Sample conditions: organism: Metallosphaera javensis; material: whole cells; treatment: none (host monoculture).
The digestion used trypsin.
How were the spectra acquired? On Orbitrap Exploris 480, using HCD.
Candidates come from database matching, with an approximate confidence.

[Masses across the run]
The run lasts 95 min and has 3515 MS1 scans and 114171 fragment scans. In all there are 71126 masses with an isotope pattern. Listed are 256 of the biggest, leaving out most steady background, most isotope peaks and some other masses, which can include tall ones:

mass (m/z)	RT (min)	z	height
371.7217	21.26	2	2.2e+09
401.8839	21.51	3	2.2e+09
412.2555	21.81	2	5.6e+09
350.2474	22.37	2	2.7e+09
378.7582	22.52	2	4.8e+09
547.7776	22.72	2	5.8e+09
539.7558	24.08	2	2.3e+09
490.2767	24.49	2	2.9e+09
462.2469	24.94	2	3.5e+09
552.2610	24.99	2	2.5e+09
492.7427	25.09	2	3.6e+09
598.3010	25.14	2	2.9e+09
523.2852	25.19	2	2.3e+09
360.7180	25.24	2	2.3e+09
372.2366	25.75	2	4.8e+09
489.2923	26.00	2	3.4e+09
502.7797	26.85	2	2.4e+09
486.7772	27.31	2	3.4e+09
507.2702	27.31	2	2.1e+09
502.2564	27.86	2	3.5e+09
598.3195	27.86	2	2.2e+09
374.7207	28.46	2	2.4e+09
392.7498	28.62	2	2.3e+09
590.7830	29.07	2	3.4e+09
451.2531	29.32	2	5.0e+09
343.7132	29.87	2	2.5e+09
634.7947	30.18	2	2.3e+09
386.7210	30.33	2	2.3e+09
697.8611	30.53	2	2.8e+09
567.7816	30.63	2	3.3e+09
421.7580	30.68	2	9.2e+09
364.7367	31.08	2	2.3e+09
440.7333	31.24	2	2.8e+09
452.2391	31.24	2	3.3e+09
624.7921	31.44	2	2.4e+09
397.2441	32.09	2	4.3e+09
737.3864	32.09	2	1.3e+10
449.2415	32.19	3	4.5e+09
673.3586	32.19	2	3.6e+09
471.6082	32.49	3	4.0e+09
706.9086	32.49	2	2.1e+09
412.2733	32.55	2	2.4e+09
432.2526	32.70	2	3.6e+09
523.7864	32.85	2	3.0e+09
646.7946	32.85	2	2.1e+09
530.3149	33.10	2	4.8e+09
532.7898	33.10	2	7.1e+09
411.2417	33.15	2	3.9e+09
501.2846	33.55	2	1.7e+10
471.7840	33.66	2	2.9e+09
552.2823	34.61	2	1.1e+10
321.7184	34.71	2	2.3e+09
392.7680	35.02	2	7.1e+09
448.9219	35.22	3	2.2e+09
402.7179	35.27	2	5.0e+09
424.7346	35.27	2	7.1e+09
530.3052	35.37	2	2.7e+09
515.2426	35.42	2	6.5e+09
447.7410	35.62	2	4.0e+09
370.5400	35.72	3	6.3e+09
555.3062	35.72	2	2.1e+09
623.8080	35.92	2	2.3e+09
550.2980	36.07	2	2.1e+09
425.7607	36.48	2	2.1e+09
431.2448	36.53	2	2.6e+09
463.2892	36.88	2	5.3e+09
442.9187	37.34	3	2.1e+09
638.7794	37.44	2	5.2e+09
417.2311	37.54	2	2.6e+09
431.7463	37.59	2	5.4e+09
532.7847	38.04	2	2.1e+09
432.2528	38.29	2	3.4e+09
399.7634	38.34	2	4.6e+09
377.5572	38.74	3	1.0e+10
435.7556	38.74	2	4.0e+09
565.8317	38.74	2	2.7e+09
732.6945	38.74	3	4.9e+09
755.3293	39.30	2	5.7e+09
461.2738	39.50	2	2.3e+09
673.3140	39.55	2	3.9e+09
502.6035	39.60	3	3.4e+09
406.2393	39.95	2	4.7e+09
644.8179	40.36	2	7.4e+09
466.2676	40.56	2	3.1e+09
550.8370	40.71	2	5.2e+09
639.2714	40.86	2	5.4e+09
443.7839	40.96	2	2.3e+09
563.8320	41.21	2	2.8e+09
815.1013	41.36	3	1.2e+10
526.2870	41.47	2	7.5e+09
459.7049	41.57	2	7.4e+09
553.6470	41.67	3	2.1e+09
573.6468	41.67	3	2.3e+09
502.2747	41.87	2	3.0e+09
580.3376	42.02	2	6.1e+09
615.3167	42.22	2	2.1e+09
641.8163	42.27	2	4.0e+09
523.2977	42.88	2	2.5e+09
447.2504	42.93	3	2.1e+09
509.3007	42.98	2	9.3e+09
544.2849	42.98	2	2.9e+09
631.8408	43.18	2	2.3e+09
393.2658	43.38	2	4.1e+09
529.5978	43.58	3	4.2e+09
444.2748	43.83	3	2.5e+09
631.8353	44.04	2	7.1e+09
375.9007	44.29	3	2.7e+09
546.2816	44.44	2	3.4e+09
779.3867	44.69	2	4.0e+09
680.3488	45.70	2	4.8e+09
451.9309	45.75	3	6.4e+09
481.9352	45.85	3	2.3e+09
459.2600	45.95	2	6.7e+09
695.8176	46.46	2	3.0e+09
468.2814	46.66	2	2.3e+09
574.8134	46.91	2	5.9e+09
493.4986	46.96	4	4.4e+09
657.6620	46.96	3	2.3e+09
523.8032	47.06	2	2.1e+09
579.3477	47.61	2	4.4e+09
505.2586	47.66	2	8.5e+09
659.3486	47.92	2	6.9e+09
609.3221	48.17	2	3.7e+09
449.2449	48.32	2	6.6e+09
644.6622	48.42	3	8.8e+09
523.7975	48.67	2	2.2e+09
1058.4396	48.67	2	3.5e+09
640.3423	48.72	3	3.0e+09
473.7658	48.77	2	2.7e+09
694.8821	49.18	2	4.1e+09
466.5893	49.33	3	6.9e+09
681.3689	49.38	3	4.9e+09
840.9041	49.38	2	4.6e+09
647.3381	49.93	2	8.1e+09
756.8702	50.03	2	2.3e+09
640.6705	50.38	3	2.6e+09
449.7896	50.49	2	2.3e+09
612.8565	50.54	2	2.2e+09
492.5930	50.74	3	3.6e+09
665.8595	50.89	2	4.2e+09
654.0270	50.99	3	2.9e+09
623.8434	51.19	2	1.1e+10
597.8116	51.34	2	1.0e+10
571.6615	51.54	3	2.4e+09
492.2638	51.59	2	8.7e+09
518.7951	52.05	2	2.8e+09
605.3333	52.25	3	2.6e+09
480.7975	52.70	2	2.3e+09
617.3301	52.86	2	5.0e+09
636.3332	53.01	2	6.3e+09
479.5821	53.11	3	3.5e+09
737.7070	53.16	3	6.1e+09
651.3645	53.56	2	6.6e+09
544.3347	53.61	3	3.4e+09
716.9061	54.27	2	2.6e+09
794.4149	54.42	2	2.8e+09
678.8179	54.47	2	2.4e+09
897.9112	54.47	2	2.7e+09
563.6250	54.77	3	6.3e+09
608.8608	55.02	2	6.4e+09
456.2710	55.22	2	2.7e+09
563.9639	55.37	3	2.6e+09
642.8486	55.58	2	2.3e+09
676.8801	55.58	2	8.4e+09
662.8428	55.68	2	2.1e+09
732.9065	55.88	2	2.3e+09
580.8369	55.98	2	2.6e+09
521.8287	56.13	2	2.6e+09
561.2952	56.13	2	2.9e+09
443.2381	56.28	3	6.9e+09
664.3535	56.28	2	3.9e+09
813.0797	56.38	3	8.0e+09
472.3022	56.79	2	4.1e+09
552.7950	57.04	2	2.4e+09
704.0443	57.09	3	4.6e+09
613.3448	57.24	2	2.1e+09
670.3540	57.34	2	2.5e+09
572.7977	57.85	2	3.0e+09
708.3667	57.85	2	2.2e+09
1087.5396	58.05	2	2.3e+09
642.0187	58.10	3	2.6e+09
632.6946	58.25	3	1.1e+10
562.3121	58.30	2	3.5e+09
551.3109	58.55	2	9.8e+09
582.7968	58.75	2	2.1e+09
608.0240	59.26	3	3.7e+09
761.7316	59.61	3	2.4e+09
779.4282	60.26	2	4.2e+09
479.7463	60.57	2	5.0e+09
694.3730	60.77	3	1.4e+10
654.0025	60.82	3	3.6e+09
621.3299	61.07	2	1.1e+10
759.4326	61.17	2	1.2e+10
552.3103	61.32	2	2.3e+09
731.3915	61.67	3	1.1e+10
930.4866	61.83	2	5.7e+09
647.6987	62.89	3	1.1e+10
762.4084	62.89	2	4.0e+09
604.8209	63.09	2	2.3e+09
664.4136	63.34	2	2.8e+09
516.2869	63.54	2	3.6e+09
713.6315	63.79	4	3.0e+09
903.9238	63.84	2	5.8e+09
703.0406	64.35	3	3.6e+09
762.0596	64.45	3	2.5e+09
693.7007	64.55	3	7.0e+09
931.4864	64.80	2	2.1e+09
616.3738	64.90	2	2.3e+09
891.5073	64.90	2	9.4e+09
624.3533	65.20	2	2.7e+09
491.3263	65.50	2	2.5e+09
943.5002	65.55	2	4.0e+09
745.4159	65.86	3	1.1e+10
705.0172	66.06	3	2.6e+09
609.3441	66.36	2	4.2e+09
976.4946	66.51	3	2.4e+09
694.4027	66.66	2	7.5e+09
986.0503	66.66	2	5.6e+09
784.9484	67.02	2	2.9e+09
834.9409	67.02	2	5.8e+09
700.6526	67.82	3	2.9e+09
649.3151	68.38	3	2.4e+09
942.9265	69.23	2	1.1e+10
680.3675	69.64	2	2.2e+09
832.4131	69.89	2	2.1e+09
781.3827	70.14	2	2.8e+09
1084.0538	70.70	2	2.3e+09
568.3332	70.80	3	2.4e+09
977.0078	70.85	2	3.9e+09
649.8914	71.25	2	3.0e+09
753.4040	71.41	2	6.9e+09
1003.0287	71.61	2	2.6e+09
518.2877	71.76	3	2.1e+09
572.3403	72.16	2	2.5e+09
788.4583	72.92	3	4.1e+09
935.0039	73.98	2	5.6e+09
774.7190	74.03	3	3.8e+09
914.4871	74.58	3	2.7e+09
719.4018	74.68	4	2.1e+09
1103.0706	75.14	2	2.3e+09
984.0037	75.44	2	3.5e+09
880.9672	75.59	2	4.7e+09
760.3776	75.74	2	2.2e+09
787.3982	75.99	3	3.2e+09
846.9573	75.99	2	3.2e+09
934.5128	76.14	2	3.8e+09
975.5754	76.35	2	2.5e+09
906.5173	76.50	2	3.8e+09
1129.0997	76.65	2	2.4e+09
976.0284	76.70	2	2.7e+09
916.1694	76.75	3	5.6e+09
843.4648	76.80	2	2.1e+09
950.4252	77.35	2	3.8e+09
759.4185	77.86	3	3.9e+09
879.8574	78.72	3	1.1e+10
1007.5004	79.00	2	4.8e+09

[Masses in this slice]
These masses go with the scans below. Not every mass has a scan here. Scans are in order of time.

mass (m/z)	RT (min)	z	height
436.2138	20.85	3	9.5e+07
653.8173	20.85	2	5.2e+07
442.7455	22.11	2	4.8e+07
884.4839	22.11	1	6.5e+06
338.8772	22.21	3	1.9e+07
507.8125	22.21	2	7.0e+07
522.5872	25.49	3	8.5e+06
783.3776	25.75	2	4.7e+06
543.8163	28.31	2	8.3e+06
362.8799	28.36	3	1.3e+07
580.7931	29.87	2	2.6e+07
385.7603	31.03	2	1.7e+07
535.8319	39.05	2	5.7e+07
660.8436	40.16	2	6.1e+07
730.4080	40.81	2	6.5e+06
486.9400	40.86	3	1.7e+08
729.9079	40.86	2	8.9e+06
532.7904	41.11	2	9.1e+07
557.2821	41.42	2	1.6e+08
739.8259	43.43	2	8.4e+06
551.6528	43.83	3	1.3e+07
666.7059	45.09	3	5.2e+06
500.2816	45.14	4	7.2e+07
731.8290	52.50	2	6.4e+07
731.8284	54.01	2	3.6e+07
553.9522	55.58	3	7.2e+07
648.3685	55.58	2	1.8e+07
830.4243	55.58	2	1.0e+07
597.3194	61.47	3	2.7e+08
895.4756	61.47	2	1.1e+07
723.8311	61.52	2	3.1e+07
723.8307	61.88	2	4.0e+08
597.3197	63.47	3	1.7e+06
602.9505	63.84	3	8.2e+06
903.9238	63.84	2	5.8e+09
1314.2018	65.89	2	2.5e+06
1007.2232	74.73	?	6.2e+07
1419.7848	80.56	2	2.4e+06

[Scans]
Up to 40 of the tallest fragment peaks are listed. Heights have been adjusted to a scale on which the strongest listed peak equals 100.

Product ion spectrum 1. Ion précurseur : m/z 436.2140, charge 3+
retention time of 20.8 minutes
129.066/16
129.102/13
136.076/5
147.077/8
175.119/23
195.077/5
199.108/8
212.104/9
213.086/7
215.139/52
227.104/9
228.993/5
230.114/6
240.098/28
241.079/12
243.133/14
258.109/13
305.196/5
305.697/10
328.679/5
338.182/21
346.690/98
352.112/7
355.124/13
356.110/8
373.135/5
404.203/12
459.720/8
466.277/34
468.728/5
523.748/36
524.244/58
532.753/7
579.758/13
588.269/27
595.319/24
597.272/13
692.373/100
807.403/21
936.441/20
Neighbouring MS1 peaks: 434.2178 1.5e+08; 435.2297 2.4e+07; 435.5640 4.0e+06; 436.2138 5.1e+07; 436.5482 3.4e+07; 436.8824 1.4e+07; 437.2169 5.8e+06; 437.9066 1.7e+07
Annotation: no assignments
Peptide call: no confident match

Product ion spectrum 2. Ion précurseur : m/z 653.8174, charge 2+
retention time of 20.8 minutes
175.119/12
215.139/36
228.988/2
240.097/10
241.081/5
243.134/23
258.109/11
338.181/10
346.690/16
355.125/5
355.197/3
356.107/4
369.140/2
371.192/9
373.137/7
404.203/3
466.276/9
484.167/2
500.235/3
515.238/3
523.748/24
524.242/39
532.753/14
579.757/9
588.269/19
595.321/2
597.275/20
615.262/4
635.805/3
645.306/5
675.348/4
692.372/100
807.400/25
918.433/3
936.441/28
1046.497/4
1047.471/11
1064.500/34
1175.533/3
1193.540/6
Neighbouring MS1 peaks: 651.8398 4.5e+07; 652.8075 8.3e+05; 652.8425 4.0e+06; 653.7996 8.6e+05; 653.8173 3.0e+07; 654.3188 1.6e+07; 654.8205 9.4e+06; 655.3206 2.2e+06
Annotation: no assignments
Peptide call: unidentified

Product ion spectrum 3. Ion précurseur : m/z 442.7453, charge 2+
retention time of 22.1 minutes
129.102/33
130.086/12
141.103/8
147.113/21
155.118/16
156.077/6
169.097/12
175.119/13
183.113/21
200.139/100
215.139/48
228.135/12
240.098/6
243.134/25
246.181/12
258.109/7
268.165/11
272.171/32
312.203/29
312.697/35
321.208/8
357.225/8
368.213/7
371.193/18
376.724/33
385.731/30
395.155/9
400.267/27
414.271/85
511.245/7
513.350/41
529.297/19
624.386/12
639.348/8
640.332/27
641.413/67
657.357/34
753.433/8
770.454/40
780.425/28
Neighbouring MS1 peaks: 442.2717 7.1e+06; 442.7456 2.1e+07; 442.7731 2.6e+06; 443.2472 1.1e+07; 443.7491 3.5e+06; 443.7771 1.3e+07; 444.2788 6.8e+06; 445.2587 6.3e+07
Annotation: 129.102 is y1-H2O, 130.086 is y1-NH3, 141.103 is internal PA-CO, 147.113 is y1, 169.097 is internal PA, 200.139 is a2, 228.135 is b2, 246.181 is y2, 268.165 is internal PAV, 414.271 is y4, 529.297 is y5, 639.348 is y6-H2O, 640.332 is y6-NH3, 657.357 is y6
Peptide call: NLQDPAVK
Confidence: very strong

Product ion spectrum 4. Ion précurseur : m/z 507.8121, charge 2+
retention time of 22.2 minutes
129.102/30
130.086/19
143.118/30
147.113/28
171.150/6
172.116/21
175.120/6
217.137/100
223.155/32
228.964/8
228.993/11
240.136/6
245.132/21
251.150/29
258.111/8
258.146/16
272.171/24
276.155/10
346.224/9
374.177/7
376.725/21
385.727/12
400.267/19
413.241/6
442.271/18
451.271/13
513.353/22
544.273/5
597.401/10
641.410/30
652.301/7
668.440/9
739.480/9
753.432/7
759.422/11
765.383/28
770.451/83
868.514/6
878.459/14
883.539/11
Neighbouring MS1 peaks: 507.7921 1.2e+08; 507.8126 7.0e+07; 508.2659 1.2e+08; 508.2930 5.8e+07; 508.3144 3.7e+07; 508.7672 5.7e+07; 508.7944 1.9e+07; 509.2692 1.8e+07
Annotation: 129.102 is y1-H2O, 130.086 is y1-NH3, 147.113 is y1, 258.146 is y2-H2O, 276.155 is y2, 413.241 is internal ELVA, 442.271 is y8-H2O++, 451.271 is y8++, 597.401 is b5, 668.440 is b6, 739.480 is b7, 759.422 is y7, 868.514 is b8, 883.539 is y8-H2O
Peptide call: LK[Methyl]ELVAAEK
Confidence: strong

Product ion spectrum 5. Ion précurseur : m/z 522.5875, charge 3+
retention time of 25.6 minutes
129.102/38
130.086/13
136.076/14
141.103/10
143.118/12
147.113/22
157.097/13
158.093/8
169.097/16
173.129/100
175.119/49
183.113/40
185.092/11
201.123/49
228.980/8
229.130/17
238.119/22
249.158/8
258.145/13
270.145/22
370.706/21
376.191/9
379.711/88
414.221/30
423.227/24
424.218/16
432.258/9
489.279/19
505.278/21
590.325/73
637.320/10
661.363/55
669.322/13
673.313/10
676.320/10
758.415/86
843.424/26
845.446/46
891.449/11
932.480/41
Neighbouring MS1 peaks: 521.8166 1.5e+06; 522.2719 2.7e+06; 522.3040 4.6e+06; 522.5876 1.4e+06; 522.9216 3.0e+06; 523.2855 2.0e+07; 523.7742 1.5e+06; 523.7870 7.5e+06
Annotation: 158.093 is y1-NH3, 175.119 is y1, 201.123 is a2, 432.258 is y4, 637.320 is y12-CH4SO++, 669.322 is y12++, 676.320 is y6, 891.449 is y8
Peptide call: EVADM[Oxidation]ISKDEGTVR
Confidence: strong
Further peaks fit a co-eluting peptide: LSSPATLNSR/2 at m/z 523.29, with 376.191 is y3, 489.279 is y4, 590.325 is y5, 661.363 is y6, 758.415 is y7, 845.446 is y8, 932.480 is y9

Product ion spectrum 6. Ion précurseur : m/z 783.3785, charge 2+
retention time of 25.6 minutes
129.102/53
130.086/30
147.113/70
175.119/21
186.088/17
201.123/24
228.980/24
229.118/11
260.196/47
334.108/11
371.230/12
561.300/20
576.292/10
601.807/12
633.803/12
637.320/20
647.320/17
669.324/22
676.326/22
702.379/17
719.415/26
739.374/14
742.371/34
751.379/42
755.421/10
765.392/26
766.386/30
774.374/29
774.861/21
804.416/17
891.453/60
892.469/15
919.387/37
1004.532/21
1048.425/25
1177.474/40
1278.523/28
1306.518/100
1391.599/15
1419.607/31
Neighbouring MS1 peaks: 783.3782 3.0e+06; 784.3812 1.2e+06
The same neutral mass as scan 5, at another charge and at about the same time. The peaks in common include scan 5's y1, y6, y8 and y12++.
Annotation: 175.119 is y1, 201.123 is a2, 229.118 is b2, 334.108 is internal ADM[Oxidation], 561.300 is y5, 576.292 is y10++, 601.807 is y11-CH4SO++, 633.803 is y11++, 637.320 is y12-CH4SO++, 669.324 is y12++, 676.326 is y6, 751.379 is p-CH4SO++, 774.374 is p-H2O++, 774.861 is p-NH3++, 804.416 is y7, 891.453 is y8, 1004.532 is y9
Peptide call: EVADM[Oxidation]ISKDEGTVR
Confidence: very strong

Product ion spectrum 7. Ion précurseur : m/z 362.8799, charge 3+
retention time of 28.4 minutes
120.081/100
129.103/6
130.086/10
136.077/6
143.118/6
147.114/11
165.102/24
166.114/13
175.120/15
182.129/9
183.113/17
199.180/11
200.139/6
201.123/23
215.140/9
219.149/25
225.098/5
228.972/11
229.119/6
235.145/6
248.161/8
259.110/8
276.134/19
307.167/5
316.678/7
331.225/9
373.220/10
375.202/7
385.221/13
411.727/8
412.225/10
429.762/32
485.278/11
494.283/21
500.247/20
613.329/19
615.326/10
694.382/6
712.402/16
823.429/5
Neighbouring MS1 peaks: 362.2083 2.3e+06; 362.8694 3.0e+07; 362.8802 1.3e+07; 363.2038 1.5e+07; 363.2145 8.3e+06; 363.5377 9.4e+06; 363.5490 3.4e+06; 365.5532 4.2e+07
Annotation: 166.114 is y2++, 175.120 is y1, 201.123 is a2, 229.119 is b2, 316.678 is y5++, 331.225 is y2, 373.220 is y6++, 429.762 is y7++, 485.278 is y8-H2O++, 494.283 is y8++, 615.326 is y5-NH3
Peptide call: VEIISVDRR
Confidence: very strong

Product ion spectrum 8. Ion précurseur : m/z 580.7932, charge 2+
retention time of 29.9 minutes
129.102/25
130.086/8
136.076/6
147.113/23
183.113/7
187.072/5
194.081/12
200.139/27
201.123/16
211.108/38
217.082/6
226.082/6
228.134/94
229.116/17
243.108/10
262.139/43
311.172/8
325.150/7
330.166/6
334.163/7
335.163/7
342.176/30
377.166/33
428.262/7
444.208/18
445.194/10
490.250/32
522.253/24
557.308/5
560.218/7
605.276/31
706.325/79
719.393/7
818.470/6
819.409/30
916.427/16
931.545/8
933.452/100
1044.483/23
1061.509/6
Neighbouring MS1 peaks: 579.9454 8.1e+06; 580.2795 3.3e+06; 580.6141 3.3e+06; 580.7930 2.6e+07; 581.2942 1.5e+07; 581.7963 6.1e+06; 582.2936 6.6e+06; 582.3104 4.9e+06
Annotation: 129.102 is y1-H2O, 130.086 is y1-NH3, 147.113 is y1, 200.139 is a2, 201.123 is internal DI-CO, 211.108 is b2-NH3, 217.082 is internal TD, 228.134 is b2, 229.116 is internal DI, 243.108 is internal QN, 262.139 is y2, 325.150 is b3-NH3, 330.166 is internal ITD, 342.176 is b3, 377.166 is y3, 444.208 is internal NITD, 445.194 is internal TDID, 490.250 is y4, 522.253 is y9-H2O++, 605.276 is y5, 706.325 is y6, 819.409 is y7, 916.427 is y8-NH3, 933.452 is y8, 1044.483 is y9-NH3, 1061.509 is y9
Peptide call: VQNITDIDDK
Confidence: very strong

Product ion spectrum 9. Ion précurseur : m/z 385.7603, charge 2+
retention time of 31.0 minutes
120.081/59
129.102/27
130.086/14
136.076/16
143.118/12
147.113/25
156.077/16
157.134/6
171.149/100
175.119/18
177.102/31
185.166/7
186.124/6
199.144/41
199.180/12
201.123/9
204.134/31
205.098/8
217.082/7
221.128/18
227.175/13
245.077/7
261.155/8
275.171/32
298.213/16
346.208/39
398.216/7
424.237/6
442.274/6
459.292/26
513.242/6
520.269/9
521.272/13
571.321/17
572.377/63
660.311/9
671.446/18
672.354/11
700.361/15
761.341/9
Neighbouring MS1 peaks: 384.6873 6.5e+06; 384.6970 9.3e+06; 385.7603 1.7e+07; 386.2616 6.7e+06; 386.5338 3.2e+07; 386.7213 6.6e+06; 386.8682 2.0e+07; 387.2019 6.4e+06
Annotation: 129.102 is y1-H2O, 130.086 is y1-NH3, 147.113 is y1, 171.149 is a2, 186.124 is y2-H2O, 199.144 is b2, 199.180 is internal LL-CO, 204.134 is y2, 227.175 is internal LL, 275.171 is y3, 298.213 is internal LLA, 346.208 is y4, 459.292 is y5, 572.377 is y6, 671.446 is y7
Peptide call: VVLLAAGK
Confidence: very strong

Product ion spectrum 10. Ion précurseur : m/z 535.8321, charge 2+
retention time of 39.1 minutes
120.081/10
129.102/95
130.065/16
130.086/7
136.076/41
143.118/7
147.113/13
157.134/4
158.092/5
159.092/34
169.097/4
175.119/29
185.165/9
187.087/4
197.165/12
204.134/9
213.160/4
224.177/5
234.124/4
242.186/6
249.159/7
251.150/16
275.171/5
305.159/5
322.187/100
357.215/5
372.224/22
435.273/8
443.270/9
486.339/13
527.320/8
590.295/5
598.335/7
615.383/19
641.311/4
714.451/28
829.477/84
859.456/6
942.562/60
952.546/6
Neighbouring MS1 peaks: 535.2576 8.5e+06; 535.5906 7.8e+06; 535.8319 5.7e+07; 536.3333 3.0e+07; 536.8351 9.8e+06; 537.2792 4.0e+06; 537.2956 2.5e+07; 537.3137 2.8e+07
Annotation: 158.092 is y1-NH3, 175.119 is y1, 224.177 is b2-H2O, 242.186 is b2, 357.215 is b3, 486.339 is y4, 527.320 is p-NH3++, 615.383 is y5, 714.451 is y6, 829.477 is y7, 942.562 is y8
Peptide call: KLDVEVLVR
Confidence: very strong

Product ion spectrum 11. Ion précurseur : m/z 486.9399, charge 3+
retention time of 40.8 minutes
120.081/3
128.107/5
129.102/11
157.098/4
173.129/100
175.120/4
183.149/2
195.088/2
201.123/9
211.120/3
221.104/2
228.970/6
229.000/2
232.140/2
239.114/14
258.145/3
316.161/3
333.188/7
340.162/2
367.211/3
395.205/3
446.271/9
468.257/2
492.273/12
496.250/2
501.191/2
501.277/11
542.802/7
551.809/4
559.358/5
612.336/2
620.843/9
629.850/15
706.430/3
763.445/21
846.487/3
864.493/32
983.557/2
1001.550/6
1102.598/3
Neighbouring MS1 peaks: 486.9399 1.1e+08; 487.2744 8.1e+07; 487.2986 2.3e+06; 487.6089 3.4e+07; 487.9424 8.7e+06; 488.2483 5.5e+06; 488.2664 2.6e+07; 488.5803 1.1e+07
Annotation: 120.081 is imm(F), 129.102 is internal GV-CO, 157.098 is internal GV, 173.129 is a2, 175.120 is y1, 201.123 is b2, 211.120 is internal TH-CO, 221.104 is internal TH-H2O, 232.140 is y2, 239.114 is internal TH, 258.145 is b3, 316.161 is y3-NH3, 333.188 is y3, 340.162 is internal THT, 395.205 is internal GVTH, 446.271 is y4, 492.273 is y9-H2O++, 501.277 is y9++, 542.802 is y10-H2O++, 551.809 is y10++, 559.358 is y5, 620.843 is y12-H2O++, 629.850 is y12++, 706.430 is y6, 763.445 is y7, 846.487 is y8-H2O, 864.493 is y8, 1001.550 is y9, 1102.598 is y10
Peptide call: SIGVTHTGFIITGR
Confidence: very strong

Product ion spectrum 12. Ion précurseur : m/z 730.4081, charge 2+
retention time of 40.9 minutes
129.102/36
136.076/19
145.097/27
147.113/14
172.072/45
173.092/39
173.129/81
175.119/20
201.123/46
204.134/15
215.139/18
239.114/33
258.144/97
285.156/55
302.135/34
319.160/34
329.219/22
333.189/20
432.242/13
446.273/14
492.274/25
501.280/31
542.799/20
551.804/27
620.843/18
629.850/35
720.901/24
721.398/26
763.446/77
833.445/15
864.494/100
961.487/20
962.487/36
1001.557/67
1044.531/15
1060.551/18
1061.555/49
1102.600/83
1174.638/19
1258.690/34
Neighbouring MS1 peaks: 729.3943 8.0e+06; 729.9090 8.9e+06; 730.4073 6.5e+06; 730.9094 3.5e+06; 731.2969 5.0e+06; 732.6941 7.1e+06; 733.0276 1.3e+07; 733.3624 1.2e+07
Annotation: 173.129 is a2, 175.119 is y1, 201.123 is b2, 215.139 is internal IT, 239.114 is internal TH, 258.144 is b3, 333.189 is y3, 446.273 is y4, 492.274 is y9-H2O++, 501.280 is y9++, 542.799 is y10-H2O++, 551.804 is y10++, 620.843 is y12-H2O++, 629.850 is y12++, 720.901 is p-H2O++, 721.398 is p-NH3++, 763.446 is y7, 864.494 is y8, 1001.557 is y9, 1102.600 is y10, 1258.690 is y12
Peptide call: SIGVTHTGFIITGR picked at isotope +1
Confidence: very strong

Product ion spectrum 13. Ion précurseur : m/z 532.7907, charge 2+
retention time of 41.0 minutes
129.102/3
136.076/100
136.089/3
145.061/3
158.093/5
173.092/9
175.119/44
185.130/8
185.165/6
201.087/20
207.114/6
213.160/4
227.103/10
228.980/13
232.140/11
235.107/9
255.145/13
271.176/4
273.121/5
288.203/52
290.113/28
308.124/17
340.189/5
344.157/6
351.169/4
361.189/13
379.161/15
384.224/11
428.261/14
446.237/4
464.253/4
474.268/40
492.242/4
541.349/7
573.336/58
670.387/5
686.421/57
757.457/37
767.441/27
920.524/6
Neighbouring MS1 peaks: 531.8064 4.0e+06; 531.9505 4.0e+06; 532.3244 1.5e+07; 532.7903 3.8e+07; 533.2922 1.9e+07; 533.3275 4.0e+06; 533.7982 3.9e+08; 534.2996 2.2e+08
Annotation: 136.076 is imm(Y), 145.061 is b2, 158.093 is y1-NH3, 175.119 is y1, 185.130 is internal AL, 185.165 is internal LV-CO, 207.114 is internal YA-CO, 213.160 is internal LV, 235.107 is internal YA, 273.121 is y2-NH3, 290.113 is b3-H2O, 308.124 is b3, 344.157 is y3-NH3, 351.169 is a4, 379.161 is b4, 464.253 is a5, 474.268 is y4, 492.242 is b5, 573.336 is y5, 686.421 is y6, 757.457 is y7, 920.524 is y8
Peptide call: GSYALVIADR
Confidence: very strong

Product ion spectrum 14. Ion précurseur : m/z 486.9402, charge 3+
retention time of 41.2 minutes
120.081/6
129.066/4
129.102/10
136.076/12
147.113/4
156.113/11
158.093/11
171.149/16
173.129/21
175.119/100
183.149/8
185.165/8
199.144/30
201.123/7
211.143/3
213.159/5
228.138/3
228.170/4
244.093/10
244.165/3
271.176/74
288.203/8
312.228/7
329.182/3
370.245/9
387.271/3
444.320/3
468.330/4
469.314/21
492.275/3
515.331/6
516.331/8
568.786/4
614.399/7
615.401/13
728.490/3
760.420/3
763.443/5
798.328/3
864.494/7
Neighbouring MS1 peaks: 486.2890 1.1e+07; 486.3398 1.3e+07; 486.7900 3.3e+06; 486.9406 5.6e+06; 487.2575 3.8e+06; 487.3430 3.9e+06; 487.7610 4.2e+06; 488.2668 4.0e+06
The same precursor as scan 11 and at about the same time. The peaks in common include scan 11's b2, y1, y7 and y8.
Annotation: 120.081 is imm(F), 158.093 is y1-NH3, 173.129 is a2, 175.119 is y1, 201.123 is b2, 271.176 is y5-H2O++, 492.275 is y9-H2O++, 763.443 is y7, 864.494 is y8
Peptide call: SIGVTHTGFIITGR
Confidence: strong

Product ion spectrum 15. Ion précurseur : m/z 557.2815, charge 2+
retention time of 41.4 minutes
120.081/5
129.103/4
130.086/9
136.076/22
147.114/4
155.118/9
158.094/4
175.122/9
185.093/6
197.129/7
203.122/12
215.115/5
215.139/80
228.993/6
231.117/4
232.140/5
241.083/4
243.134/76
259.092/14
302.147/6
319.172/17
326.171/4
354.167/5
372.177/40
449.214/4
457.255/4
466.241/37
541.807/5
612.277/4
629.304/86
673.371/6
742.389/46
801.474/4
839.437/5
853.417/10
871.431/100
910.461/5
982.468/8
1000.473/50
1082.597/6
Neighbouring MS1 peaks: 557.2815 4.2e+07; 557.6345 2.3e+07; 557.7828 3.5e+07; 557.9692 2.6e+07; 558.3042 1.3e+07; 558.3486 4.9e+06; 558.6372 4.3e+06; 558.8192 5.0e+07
Annotation: 120.081 is imm(F), 136.076 is imm(Y), 158.094 is y1-NH3, 215.115 is y2-NH3, 215.139 is a2, 232.140 is y2, 241.083 is internal EE-H2O, 243.134 is b2, 259.092 is internal EE, 302.147 is y3-NH3, 319.172 is y3, 354.167 is b3-H2O, 372.177 is b3, 449.214 is y4-NH3, 466.241 is y4, 612.277 is y5-NH3, 629.304 is y5, 742.389 is y6, 853.417 is y7-H2O, 871.431 is y7, 982.468 is y8-H2O, 1000.473 is y8
Peptide call: IEEIYFSGR
Confidence: very strong

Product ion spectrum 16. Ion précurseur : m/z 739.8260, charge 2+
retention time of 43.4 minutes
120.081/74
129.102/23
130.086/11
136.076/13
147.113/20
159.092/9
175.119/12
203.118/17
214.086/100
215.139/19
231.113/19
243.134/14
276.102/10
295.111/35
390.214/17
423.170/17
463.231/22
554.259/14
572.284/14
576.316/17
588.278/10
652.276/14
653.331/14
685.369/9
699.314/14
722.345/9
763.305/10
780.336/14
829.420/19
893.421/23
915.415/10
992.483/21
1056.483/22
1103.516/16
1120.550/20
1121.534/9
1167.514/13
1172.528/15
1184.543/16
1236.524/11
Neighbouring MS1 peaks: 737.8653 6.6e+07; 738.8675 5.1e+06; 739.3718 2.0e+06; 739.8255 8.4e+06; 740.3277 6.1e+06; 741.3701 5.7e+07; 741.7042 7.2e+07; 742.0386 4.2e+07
Annotation: 120.081 is imm(F), 129.102 is y1-H2O, 130.086 is y1-NH3, 136.076 is imm(Y), 147.113 is y1, 159.092 is imm(W), 231.113 is b2-CH4SO, 276.102 is internal M[Oxidation]Q, 295.111 is b2, 390.214 is y3, 423.170 is b3, 588.278 is y5-CH4SO, 652.276 is y5, 699.314 is b5, 763.305 is y6-NH3, 780.336 is y6, 829.420 is y7-CH4SO, 893.421 is y7, 992.483 is y8-CH4SO, 1056.483 is y8, 1120.550 is y9-CH4SO, 1167.514 is y9-NH3, 1184.543 is y9
Peptide call: FM[Oxidation]QYLQM[Oxidation]DGWK
Confidence: very strong

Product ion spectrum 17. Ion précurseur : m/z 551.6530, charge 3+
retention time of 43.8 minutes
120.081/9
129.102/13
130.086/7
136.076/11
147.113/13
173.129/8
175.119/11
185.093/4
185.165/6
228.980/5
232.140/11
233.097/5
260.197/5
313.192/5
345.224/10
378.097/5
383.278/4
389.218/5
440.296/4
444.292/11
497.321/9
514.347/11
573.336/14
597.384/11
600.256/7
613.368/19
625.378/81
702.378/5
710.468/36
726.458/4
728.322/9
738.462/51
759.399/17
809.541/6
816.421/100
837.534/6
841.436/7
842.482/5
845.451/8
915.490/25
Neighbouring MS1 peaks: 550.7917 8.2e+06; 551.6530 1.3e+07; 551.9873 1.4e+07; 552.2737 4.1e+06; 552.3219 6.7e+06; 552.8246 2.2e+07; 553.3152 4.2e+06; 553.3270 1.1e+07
Annotation: 175.119 is y1, 232.140 is y2, 313.192 is b6++, 345.224 is y3, 383.278 is b3, 440.296 is b4, 444.292 is y4, 497.321 is b5, 573.336 is y5, 597.384 is a6, 625.378 is b6, 702.378 is y6, 710.468 is a7, 738.462 is b7, 759.399 is y7, 809.541 is a8, 816.421 is y8, 837.534 is b8, 915.490 is y9
Peptide call: RILGGQIVGGEEVLGR
Confidence: very strong

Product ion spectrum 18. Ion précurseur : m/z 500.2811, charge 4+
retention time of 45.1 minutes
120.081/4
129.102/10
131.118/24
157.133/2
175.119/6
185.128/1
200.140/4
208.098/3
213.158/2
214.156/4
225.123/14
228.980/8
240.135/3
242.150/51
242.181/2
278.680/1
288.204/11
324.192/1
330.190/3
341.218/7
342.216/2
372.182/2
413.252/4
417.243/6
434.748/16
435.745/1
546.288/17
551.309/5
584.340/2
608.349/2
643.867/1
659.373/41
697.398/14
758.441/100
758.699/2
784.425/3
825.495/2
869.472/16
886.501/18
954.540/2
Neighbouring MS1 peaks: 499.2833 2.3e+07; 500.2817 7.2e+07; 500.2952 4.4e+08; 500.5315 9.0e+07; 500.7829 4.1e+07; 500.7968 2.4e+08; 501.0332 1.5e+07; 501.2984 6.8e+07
Annotation: 120.081 is imm(F), 175.119 is y1, 413.252 is y7++, 551.309 is y9++, 584.340 is b6, 697.398 is y6, 784.425 is b8, 825.495 is y7, 954.540 is y8
Peptide call: IGKDVAEAIFEKPNITPR
Confidence: strong
Further peaks fit a co-eluting peptide: IQVLEELR/2 at m/z 500.30, with 242.150 is b2, 288.204 is y2, 341.218 is b3, 417.243 is y3, 546.288 is y4, 659.373 is y5, 758.441 is y6, 886.501 is y7

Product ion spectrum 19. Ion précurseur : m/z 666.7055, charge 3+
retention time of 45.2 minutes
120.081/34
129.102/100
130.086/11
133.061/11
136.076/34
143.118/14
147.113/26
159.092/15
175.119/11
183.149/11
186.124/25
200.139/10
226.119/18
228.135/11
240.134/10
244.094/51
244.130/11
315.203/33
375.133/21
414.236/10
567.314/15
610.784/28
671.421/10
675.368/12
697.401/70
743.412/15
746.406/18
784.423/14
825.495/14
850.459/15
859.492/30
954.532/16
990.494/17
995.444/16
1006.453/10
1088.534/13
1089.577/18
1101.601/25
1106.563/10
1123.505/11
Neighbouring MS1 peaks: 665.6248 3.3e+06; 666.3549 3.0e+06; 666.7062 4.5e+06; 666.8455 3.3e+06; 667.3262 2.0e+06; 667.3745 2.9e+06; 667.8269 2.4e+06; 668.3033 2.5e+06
The same neutral mass as scan 18, in a different charge state and at about the same time. Shared peaks include that scan's b8, y1, y6, y7 and y8.
Annotation: 120.081 is imm(F), 143.118 is a2, 175.119 is y1, 414.236 is b4, 567.314 is b6-NH3, 697.401 is y6, 743.412 is y13++, 784.423 is b8, 825.495 is y7, 850.459 is y15++, 954.532 is y8, 1101.601 is y9
Peptide call: IGKDVAEAIFEKPNITPR
Confidence: very strong

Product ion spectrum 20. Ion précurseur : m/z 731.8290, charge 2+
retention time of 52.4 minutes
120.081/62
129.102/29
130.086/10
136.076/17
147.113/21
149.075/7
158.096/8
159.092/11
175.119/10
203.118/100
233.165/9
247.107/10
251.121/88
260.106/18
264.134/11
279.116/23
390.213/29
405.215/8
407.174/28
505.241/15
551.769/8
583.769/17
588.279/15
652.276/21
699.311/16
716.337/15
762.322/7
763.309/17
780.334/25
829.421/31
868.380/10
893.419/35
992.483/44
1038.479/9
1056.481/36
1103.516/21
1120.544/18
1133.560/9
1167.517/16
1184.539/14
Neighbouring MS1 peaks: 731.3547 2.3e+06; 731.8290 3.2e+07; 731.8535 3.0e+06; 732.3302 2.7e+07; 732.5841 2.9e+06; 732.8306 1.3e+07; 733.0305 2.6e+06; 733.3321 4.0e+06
Compared with scan 16, the neutral mass is about 15.99 Da lighter. Shared peaks include that scan's y1, y3, y5, y6, y7, y8 and y9. Shifted by that mass: that scan's b2 to 279.116, b3 to 407.174.
Annotation: 120.081 is imm(F), 129.102 is y1-H2O, 130.086 is y1-NH3, 136.076 is imm(Y), 147.113 is y1, 159.092 is imm(W), 251.121 is a2, 260.106 is internal MQ, 279.116 is b2, 390.213 is y3, 405.215 is internal QYL, 407.174 is b3, 505.241 is y4, 583.769 is y9-H2O++, 588.279 is y5-CH4SO, 652.276 is y5, 716.337 is y6-CH4SO, 762.322 is y6-H2O, 763.309 is y6-NH3, 780.334 is y6, 829.421 is y7-CH4SO, 893.419 is y7, 992.483 is y8-CH4SO, 1038.479 is y8-H2O, 1056.481 is y8, 1120.544 is y9-CH4SO, 1167.517 is y9-NH3, 1184.539 is y9
Peptide call: FMQYLQM[Oxidation]DGWK
Confidence: very strong

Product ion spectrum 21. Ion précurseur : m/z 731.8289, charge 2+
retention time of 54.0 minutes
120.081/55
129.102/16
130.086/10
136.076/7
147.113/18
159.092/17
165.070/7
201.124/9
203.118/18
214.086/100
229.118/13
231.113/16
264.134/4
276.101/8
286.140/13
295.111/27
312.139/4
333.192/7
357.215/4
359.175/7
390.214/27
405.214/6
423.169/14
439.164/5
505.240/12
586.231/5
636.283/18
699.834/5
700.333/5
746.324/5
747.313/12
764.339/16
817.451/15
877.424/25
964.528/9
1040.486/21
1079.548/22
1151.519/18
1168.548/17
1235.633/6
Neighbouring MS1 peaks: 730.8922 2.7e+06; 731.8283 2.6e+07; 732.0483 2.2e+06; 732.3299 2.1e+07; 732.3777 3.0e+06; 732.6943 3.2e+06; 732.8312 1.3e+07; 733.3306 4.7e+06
Same precursor as scan 20, but 2 min later. A modification may sit on another residue here, which would move the fragments between the two sites. Recurring here: scan 20's y1, y3 and y4.
Annotation: 120.081 is imm(F), 129.102 is y1-H2O, 130.086 is y1-NH3, 136.076 is imm(Y), 147.113 is y1, 159.092 is imm(W), 231.113 is b2-CH4SO, 276.101 is internal M[Oxidation]Q, 295.111 is b2, 333.192 is y2, 390.214 is y3, 405.214 is internal QYL, 423.169 is b3, 439.164 is internal M[Oxidation]QY, 505.240 is y4, 586.231 is b4, 636.283 is y5, 699.834 is p-CH4SO++, 700.333 is p-CH4SO++ isotope, 746.324 is y6-H2O, 747.313 is y6-NH3, 764.339 is y6, 877.424 is y7, 1040.486 is y8, 1151.519 is y9-NH3, 1168.548 is y9
Peptide call: FM[Oxidation]QYLQMDGWK
Confidence: very strong

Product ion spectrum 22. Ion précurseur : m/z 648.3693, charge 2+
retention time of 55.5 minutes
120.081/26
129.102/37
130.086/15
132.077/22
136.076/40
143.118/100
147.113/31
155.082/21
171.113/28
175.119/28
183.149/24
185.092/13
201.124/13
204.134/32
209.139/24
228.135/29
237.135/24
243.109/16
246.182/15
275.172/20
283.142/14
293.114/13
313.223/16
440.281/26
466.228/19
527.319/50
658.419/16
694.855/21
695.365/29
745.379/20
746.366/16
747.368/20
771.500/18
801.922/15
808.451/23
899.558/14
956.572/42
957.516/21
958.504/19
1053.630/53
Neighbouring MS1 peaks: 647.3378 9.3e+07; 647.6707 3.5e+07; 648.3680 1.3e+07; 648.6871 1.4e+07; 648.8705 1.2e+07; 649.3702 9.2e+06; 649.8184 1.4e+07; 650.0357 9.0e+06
Annotation: 129.102 is y1-H2O, 130.086 is y1-NH3, 147.113 is y1, 243.109 is b3, 246.182 is y2, 283.142 is internal GQP, 527.319 is y11++, 658.419 is y6, 771.500 is y7, 899.558 is y9, 956.572 is y10, 1053.630 is y11
Peptide call: GGQPGGALADLIVK
Confidence: very strong

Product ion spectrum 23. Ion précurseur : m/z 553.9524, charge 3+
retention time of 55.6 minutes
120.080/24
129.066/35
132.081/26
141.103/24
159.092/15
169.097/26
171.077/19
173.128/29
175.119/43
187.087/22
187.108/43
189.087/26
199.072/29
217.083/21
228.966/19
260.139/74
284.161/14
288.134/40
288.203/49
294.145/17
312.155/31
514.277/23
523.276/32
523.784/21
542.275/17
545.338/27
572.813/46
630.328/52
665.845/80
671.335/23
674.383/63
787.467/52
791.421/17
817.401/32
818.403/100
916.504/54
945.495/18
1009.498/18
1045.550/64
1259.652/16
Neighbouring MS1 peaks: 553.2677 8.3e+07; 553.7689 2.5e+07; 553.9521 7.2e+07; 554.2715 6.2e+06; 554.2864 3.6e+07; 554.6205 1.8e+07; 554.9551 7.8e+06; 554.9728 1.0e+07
Annotation: 175.119 is y1, 189.087 is a2, 199.072 is b2-H2O, 217.083 is b2, 288.203 is y2, 312.155 is b3-H2O, 514.277 is y8-H2O++, 523.276 is y8++, 545.338 is y4, 572.813 is y9++, 630.328 is y10++, 665.845 is y11++, 674.383 is y5, 787.467 is y6, 916.504 is y7, 1045.550 is y8, 1259.652 is y10
Peptide call: ESIADVEEIEKEIR
Confidence: very strong

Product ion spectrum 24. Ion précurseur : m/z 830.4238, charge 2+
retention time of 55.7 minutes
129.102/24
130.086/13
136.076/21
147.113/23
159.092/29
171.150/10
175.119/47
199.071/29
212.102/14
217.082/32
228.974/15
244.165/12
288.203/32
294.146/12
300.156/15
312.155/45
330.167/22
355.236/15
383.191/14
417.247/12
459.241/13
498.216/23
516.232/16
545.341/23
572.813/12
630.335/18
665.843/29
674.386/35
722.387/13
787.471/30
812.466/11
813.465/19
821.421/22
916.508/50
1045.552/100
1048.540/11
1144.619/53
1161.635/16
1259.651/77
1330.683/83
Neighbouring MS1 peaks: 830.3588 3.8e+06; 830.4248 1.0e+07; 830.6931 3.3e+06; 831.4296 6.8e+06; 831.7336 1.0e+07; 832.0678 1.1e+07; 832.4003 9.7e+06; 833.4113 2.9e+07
Same neutral mass as scan 23, in a different charge state and at about the same time. Recurring here: scan 23's y5, y6, y7, y8, y9++, y10, y10++ and y11++.
Annotation: 175.119 is y1, 199.071 is b2-H2O, 217.082 is b2, 288.203 is y2, 300.156 is internal IAD, 312.155 is b3-H2O, 330.167 is b3, 383.191 is b4-H2O, 417.247 is y3, 498.216 is b5-H2O, 516.232 is b5, 545.341 is y4, 572.813 is y9++, 630.335 is y10++, 665.843 is y11++, 674.386 is y5, 722.387 is y12++, 787.471 is y6, 821.421 is p-H2O++, 916.508 is y7, 1045.552 is y8, 1144.619 is y9, 1259.651 is y10, 1330.683 is y11
Peptide call: ESIADVEEIEKEIR
Confidence: very strong

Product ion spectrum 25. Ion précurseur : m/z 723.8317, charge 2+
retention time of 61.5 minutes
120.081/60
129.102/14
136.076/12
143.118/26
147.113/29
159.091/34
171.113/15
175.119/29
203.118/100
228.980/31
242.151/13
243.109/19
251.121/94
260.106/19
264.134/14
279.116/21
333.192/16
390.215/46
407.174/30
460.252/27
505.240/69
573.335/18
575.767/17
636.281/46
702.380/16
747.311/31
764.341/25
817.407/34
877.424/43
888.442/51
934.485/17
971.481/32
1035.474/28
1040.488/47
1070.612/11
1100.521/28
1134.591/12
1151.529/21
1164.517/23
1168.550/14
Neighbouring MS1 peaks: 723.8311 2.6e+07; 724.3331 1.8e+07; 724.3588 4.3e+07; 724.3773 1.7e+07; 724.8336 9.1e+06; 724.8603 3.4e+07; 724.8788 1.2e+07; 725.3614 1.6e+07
Compared with scan 21, the neutral mass is about 15.99 Da lighter. Shared peaks include that scan's y2, y3, y4, y5, y6, y7, y8 and y9. Shifted by that mass: scan 21's b2 to 279.116, b3 to 407.174.
Annotation: 120.081 is imm(F), 129.102 is y1-H2O, 136.076 is imm(Y), 147.113 is y1, 159.091 is imm(W), 242.151 is internal LQ, 251.121 is a2, 260.106 is internal MQ, 279.116 is b2, 333.192 is y2, 390.215 is y3, 407.174 is b3, 505.240 is y4, 575.767 is y9-H2O++, 636.281 is y5, 747.311 is y6-NH3, 764.341 is y6, 877.424 is y7, 1040.488 is y8, 1151.529 is y9-NH3, 1168.550 is y9
Peptide call: FMQYLQMDGWK
Confidence: very strong

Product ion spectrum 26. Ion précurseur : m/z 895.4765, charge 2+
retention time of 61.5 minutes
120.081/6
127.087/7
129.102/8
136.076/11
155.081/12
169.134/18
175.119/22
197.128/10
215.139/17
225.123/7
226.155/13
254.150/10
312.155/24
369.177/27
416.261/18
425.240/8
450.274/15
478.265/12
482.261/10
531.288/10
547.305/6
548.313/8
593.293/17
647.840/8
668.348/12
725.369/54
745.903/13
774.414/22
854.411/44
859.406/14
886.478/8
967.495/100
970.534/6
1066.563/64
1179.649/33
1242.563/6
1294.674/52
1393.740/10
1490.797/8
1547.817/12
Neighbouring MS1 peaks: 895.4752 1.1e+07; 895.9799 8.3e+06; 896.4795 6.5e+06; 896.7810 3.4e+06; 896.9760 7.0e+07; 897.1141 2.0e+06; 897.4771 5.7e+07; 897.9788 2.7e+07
Annotation: 127.087 is internal GP-CO, 155.081 is internal GP, 169.134 is internal PV-CO, 175.119 is y1, 197.128 is internal PV, 215.139 is a2, 225.123 is b2-H2O, 254.150 is internal GPV, 312.155 is internal PVD, 369.177 is internal GPVD, 416.261 is y3, 425.240 is internal PVDL, 478.265 is b5-H2O, 531.288 is y4, 593.293 is b6-H2O, 647.840 is y11++, 668.348 is y5, 725.369 is y6, 745.903 is y13++, 774.414 is y14++, 854.411 is y7, 886.478 is p-H2O++, 967.495 is y8, 1066.563 is y9, 1179.649 is y10, 1294.674 is y11, 1393.740 is y12, 1490.797 is y13, 1547.817 is y14
Peptide call: ELGPVDLVLEGHDQLR
Confidence: very strong

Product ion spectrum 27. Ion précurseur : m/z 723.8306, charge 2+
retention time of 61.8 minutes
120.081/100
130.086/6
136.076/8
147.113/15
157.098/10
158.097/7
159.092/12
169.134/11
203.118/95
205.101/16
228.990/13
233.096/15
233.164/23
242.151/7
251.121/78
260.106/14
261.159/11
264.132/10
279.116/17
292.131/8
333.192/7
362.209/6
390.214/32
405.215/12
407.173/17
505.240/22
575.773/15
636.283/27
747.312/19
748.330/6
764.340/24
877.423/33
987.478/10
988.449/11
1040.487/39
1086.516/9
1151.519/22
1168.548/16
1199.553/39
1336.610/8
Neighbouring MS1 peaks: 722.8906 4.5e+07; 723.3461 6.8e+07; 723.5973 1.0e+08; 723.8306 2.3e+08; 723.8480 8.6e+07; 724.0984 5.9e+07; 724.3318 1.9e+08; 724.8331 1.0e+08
The same precursor as scan 25 and at about the same time. Shared peaks include that scan's y2, y3, y4, y5, y6, y7, y8 and y9.
Annotation: 120.081 is imm(F), 130.086 is y1-NH3, 136.076 is imm(Y), 147.113 is y1, 159.092 is imm(W), 242.151 is internal LQ, 251.121 is a2, 260.106 is internal MQ, 264.132 is internal QY-CO, 279.116 is b2, 292.131 is internal QY, 333.192 is y2, 390.214 is y3, 405.215 is internal QYL, 407.173 is b3, 505.240 is y4, 575.773 is y9-H2O++, 636.283 is y5, 747.312 is y6-NH3, 764.340 is y6, 877.423 is y7, 1040.487 is y8, 1151.519 is y9-NH3, 1168.548 is y9
Peptide call: FMQYLQMDGWK
Confidence: very strong

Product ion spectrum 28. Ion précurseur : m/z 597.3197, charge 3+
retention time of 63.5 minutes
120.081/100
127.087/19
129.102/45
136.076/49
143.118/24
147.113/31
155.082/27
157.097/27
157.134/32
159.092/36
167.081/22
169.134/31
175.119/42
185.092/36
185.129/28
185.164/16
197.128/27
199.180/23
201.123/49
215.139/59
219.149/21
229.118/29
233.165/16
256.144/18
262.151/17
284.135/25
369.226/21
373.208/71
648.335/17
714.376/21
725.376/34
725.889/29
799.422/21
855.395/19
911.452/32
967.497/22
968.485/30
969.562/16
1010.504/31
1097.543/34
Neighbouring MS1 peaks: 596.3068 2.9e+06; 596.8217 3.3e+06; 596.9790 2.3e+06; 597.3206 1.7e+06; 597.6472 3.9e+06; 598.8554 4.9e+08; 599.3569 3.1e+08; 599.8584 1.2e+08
Same neutral mass as scan 26, at another charge, but 2 min later. Recurring here: that scan's y1, y6 and y8.
Annotation: 175.119 is y1, 215.139 is a2, 725.376 is y6, 799.422 is b15-H2O++, 967.497 is y8
Peptide call: ELGPVDLVLEGHDQLR
Confidence: weak

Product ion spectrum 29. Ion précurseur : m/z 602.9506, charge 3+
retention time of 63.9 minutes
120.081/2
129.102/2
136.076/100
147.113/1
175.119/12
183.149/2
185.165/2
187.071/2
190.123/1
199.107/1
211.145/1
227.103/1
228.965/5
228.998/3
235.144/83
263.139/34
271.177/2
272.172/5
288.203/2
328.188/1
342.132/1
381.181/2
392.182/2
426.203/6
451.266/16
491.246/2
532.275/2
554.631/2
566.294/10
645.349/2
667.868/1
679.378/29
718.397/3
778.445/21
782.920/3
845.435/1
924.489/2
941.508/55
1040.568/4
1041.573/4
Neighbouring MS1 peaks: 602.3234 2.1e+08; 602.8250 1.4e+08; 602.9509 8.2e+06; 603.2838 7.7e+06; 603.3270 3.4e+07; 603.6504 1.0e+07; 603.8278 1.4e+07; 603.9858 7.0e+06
Annotation: 136.076 is imm(Y), 175.119 is y1, 187.071 is b2, 342.132 is internal PED, 532.275 is y4, 645.349 is y5, 845.435 is y7
Peptide call: DATPEDLGYAELVEER
Confidence: strong

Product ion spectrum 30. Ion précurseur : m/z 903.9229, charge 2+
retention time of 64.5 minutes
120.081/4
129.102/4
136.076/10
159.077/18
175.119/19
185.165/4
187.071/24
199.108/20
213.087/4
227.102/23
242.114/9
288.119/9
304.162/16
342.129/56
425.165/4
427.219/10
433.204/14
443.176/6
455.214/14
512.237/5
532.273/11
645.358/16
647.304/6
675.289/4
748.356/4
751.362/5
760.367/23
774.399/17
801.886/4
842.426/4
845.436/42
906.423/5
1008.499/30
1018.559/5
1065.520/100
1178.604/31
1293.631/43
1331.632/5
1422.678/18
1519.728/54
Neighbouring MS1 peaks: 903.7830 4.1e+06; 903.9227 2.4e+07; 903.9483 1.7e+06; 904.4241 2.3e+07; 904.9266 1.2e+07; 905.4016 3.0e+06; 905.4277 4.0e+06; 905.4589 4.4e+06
The same neutral mass as scan 29, at another charge. Shared peaks include scan 29's b2, y1, y4, y5 and y7.
Annotation: 136.076 is imm(Y), 159.077 is a2, 175.119 is y1, 187.071 is b2, 199.108 is internal TP, 227.102 is internal PE, 288.119 is b3, 304.162 is y2, 342.129 is internal PED, 433.204 is y3, 443.176 is internal TPED, 455.214 is internal PEDL, 512.237 is internal PEDLG, 532.273 is y4, 645.358 is y5, 751.362 is y13-H2O++, 760.367 is y13++, 774.399 is y6, 801.886 is y14-H2O++, 845.436 is y7, 1008.499 is y8, 1065.520 is y9, 1178.604 is y10, 1293.631 is y11, 1422.678 is y12, 1519.728 is y13
Peptide call: DATPEDLGYAELVEER
Confidence: very strong

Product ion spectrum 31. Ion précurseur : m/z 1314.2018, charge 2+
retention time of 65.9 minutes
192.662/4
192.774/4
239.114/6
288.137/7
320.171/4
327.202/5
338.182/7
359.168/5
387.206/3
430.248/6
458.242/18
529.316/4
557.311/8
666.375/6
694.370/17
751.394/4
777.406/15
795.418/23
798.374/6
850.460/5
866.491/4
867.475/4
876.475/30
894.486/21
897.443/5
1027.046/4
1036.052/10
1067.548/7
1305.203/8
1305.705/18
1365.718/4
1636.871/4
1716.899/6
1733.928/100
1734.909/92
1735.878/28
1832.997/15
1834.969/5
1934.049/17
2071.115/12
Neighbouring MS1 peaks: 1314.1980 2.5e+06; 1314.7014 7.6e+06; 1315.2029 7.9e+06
Annotation: no assignments
Peptide call: no confident match

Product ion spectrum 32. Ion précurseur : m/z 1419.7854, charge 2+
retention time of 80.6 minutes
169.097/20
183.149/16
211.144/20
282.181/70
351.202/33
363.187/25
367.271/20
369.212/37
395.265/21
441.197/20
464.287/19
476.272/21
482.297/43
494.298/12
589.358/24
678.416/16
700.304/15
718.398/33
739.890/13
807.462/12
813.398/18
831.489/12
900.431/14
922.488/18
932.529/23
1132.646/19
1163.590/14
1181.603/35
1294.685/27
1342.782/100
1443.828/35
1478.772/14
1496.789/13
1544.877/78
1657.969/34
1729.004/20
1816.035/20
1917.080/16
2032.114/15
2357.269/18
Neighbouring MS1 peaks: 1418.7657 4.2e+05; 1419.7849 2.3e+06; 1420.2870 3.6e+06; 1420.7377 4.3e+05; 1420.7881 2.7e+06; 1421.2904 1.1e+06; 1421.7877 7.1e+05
Annotation: 169.097 is internal PA, 183.149 is a2, 211.144 is b2, 282.181 is b3, 363.187 is y3, 367.271 is a4, 369.212 is internal PALS, 395.265 is b4, 441.197 is internal PVED, 464.287 is b5-H2O, 476.272 is y4, 482.297 is b5, 589.358 is y5, 678.416 is b7, 718.398 is y6, 807.462 is b8, 831.489 is y7, 922.488 is b9, 932.529 is y8, 1132.646 is y10, 1342.782 is y12, 1443.828 is y13, 1544.877 is y14, 1657.969 is y15, 1729.004 is y16, 1816.035 is y17
Peptide call: IPALSPVEDVSAITTPLSLTIELLSEK picked at isotope +2
Confidence: strong

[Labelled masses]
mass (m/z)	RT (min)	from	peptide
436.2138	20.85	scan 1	no label
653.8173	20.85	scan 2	no label
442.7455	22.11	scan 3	NLQDPAVK
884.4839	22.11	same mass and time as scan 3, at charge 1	NLQDPAVK
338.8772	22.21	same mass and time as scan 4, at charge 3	LK[Methyl]ELVAAEK
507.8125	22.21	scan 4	LK[Methyl]ELVAAEK
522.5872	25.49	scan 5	EVADM[Oxidation]ISKDEGTVR
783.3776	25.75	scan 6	EVADM[Oxidation]ISKDEGTVR
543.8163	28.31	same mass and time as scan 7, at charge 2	VEIISVDRR
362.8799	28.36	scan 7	VEIISVDRR
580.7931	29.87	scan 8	VQNITDIDDK
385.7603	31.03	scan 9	VVLLAAGK
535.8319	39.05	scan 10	KLDVEVLVR
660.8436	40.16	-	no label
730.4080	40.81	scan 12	SIGVTHTGFIITGR picked at isotope +1
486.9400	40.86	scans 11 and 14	SIGVTHTGFIITGR
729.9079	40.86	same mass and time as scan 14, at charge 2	SIGVTHTGFIITGR
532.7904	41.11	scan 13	GSYALVIADR
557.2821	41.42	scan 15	IEEIYFSGR
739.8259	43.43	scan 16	FM[Oxidation]QYLQM[Oxidation]DGWK
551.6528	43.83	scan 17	RILGGQIVGGEEVLGR
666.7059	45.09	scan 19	IGKDVAEAIFEKPNITPR
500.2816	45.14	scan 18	IGKDVAEAIFEKPNITPR
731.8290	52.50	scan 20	FMQYLQM[Oxidation]DGWK
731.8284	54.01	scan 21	FM[Oxidation]QYLQMDGWK
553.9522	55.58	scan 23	ESIADVEEIEKEIR
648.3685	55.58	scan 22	GGQPGGALADLIVK
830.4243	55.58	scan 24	ESIADVEEIEKEIR
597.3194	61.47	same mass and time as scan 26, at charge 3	ELGPVDLVLEGHDQLR
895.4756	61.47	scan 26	ELGPVDLVLEGHDQLR
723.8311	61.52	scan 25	FMQYLQMDGWK
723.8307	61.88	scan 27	FMQYLQMDGWK
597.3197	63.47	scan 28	ELGPVDLVLEGHDQLR (uncertain)
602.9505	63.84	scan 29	DATPEDLGYAELVEER
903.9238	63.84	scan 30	DATPEDLGYAELVEER
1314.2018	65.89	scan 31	no label
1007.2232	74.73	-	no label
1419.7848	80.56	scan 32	IPALSPVEDVSAITTPLSLTIELLSEK picked at isotope +2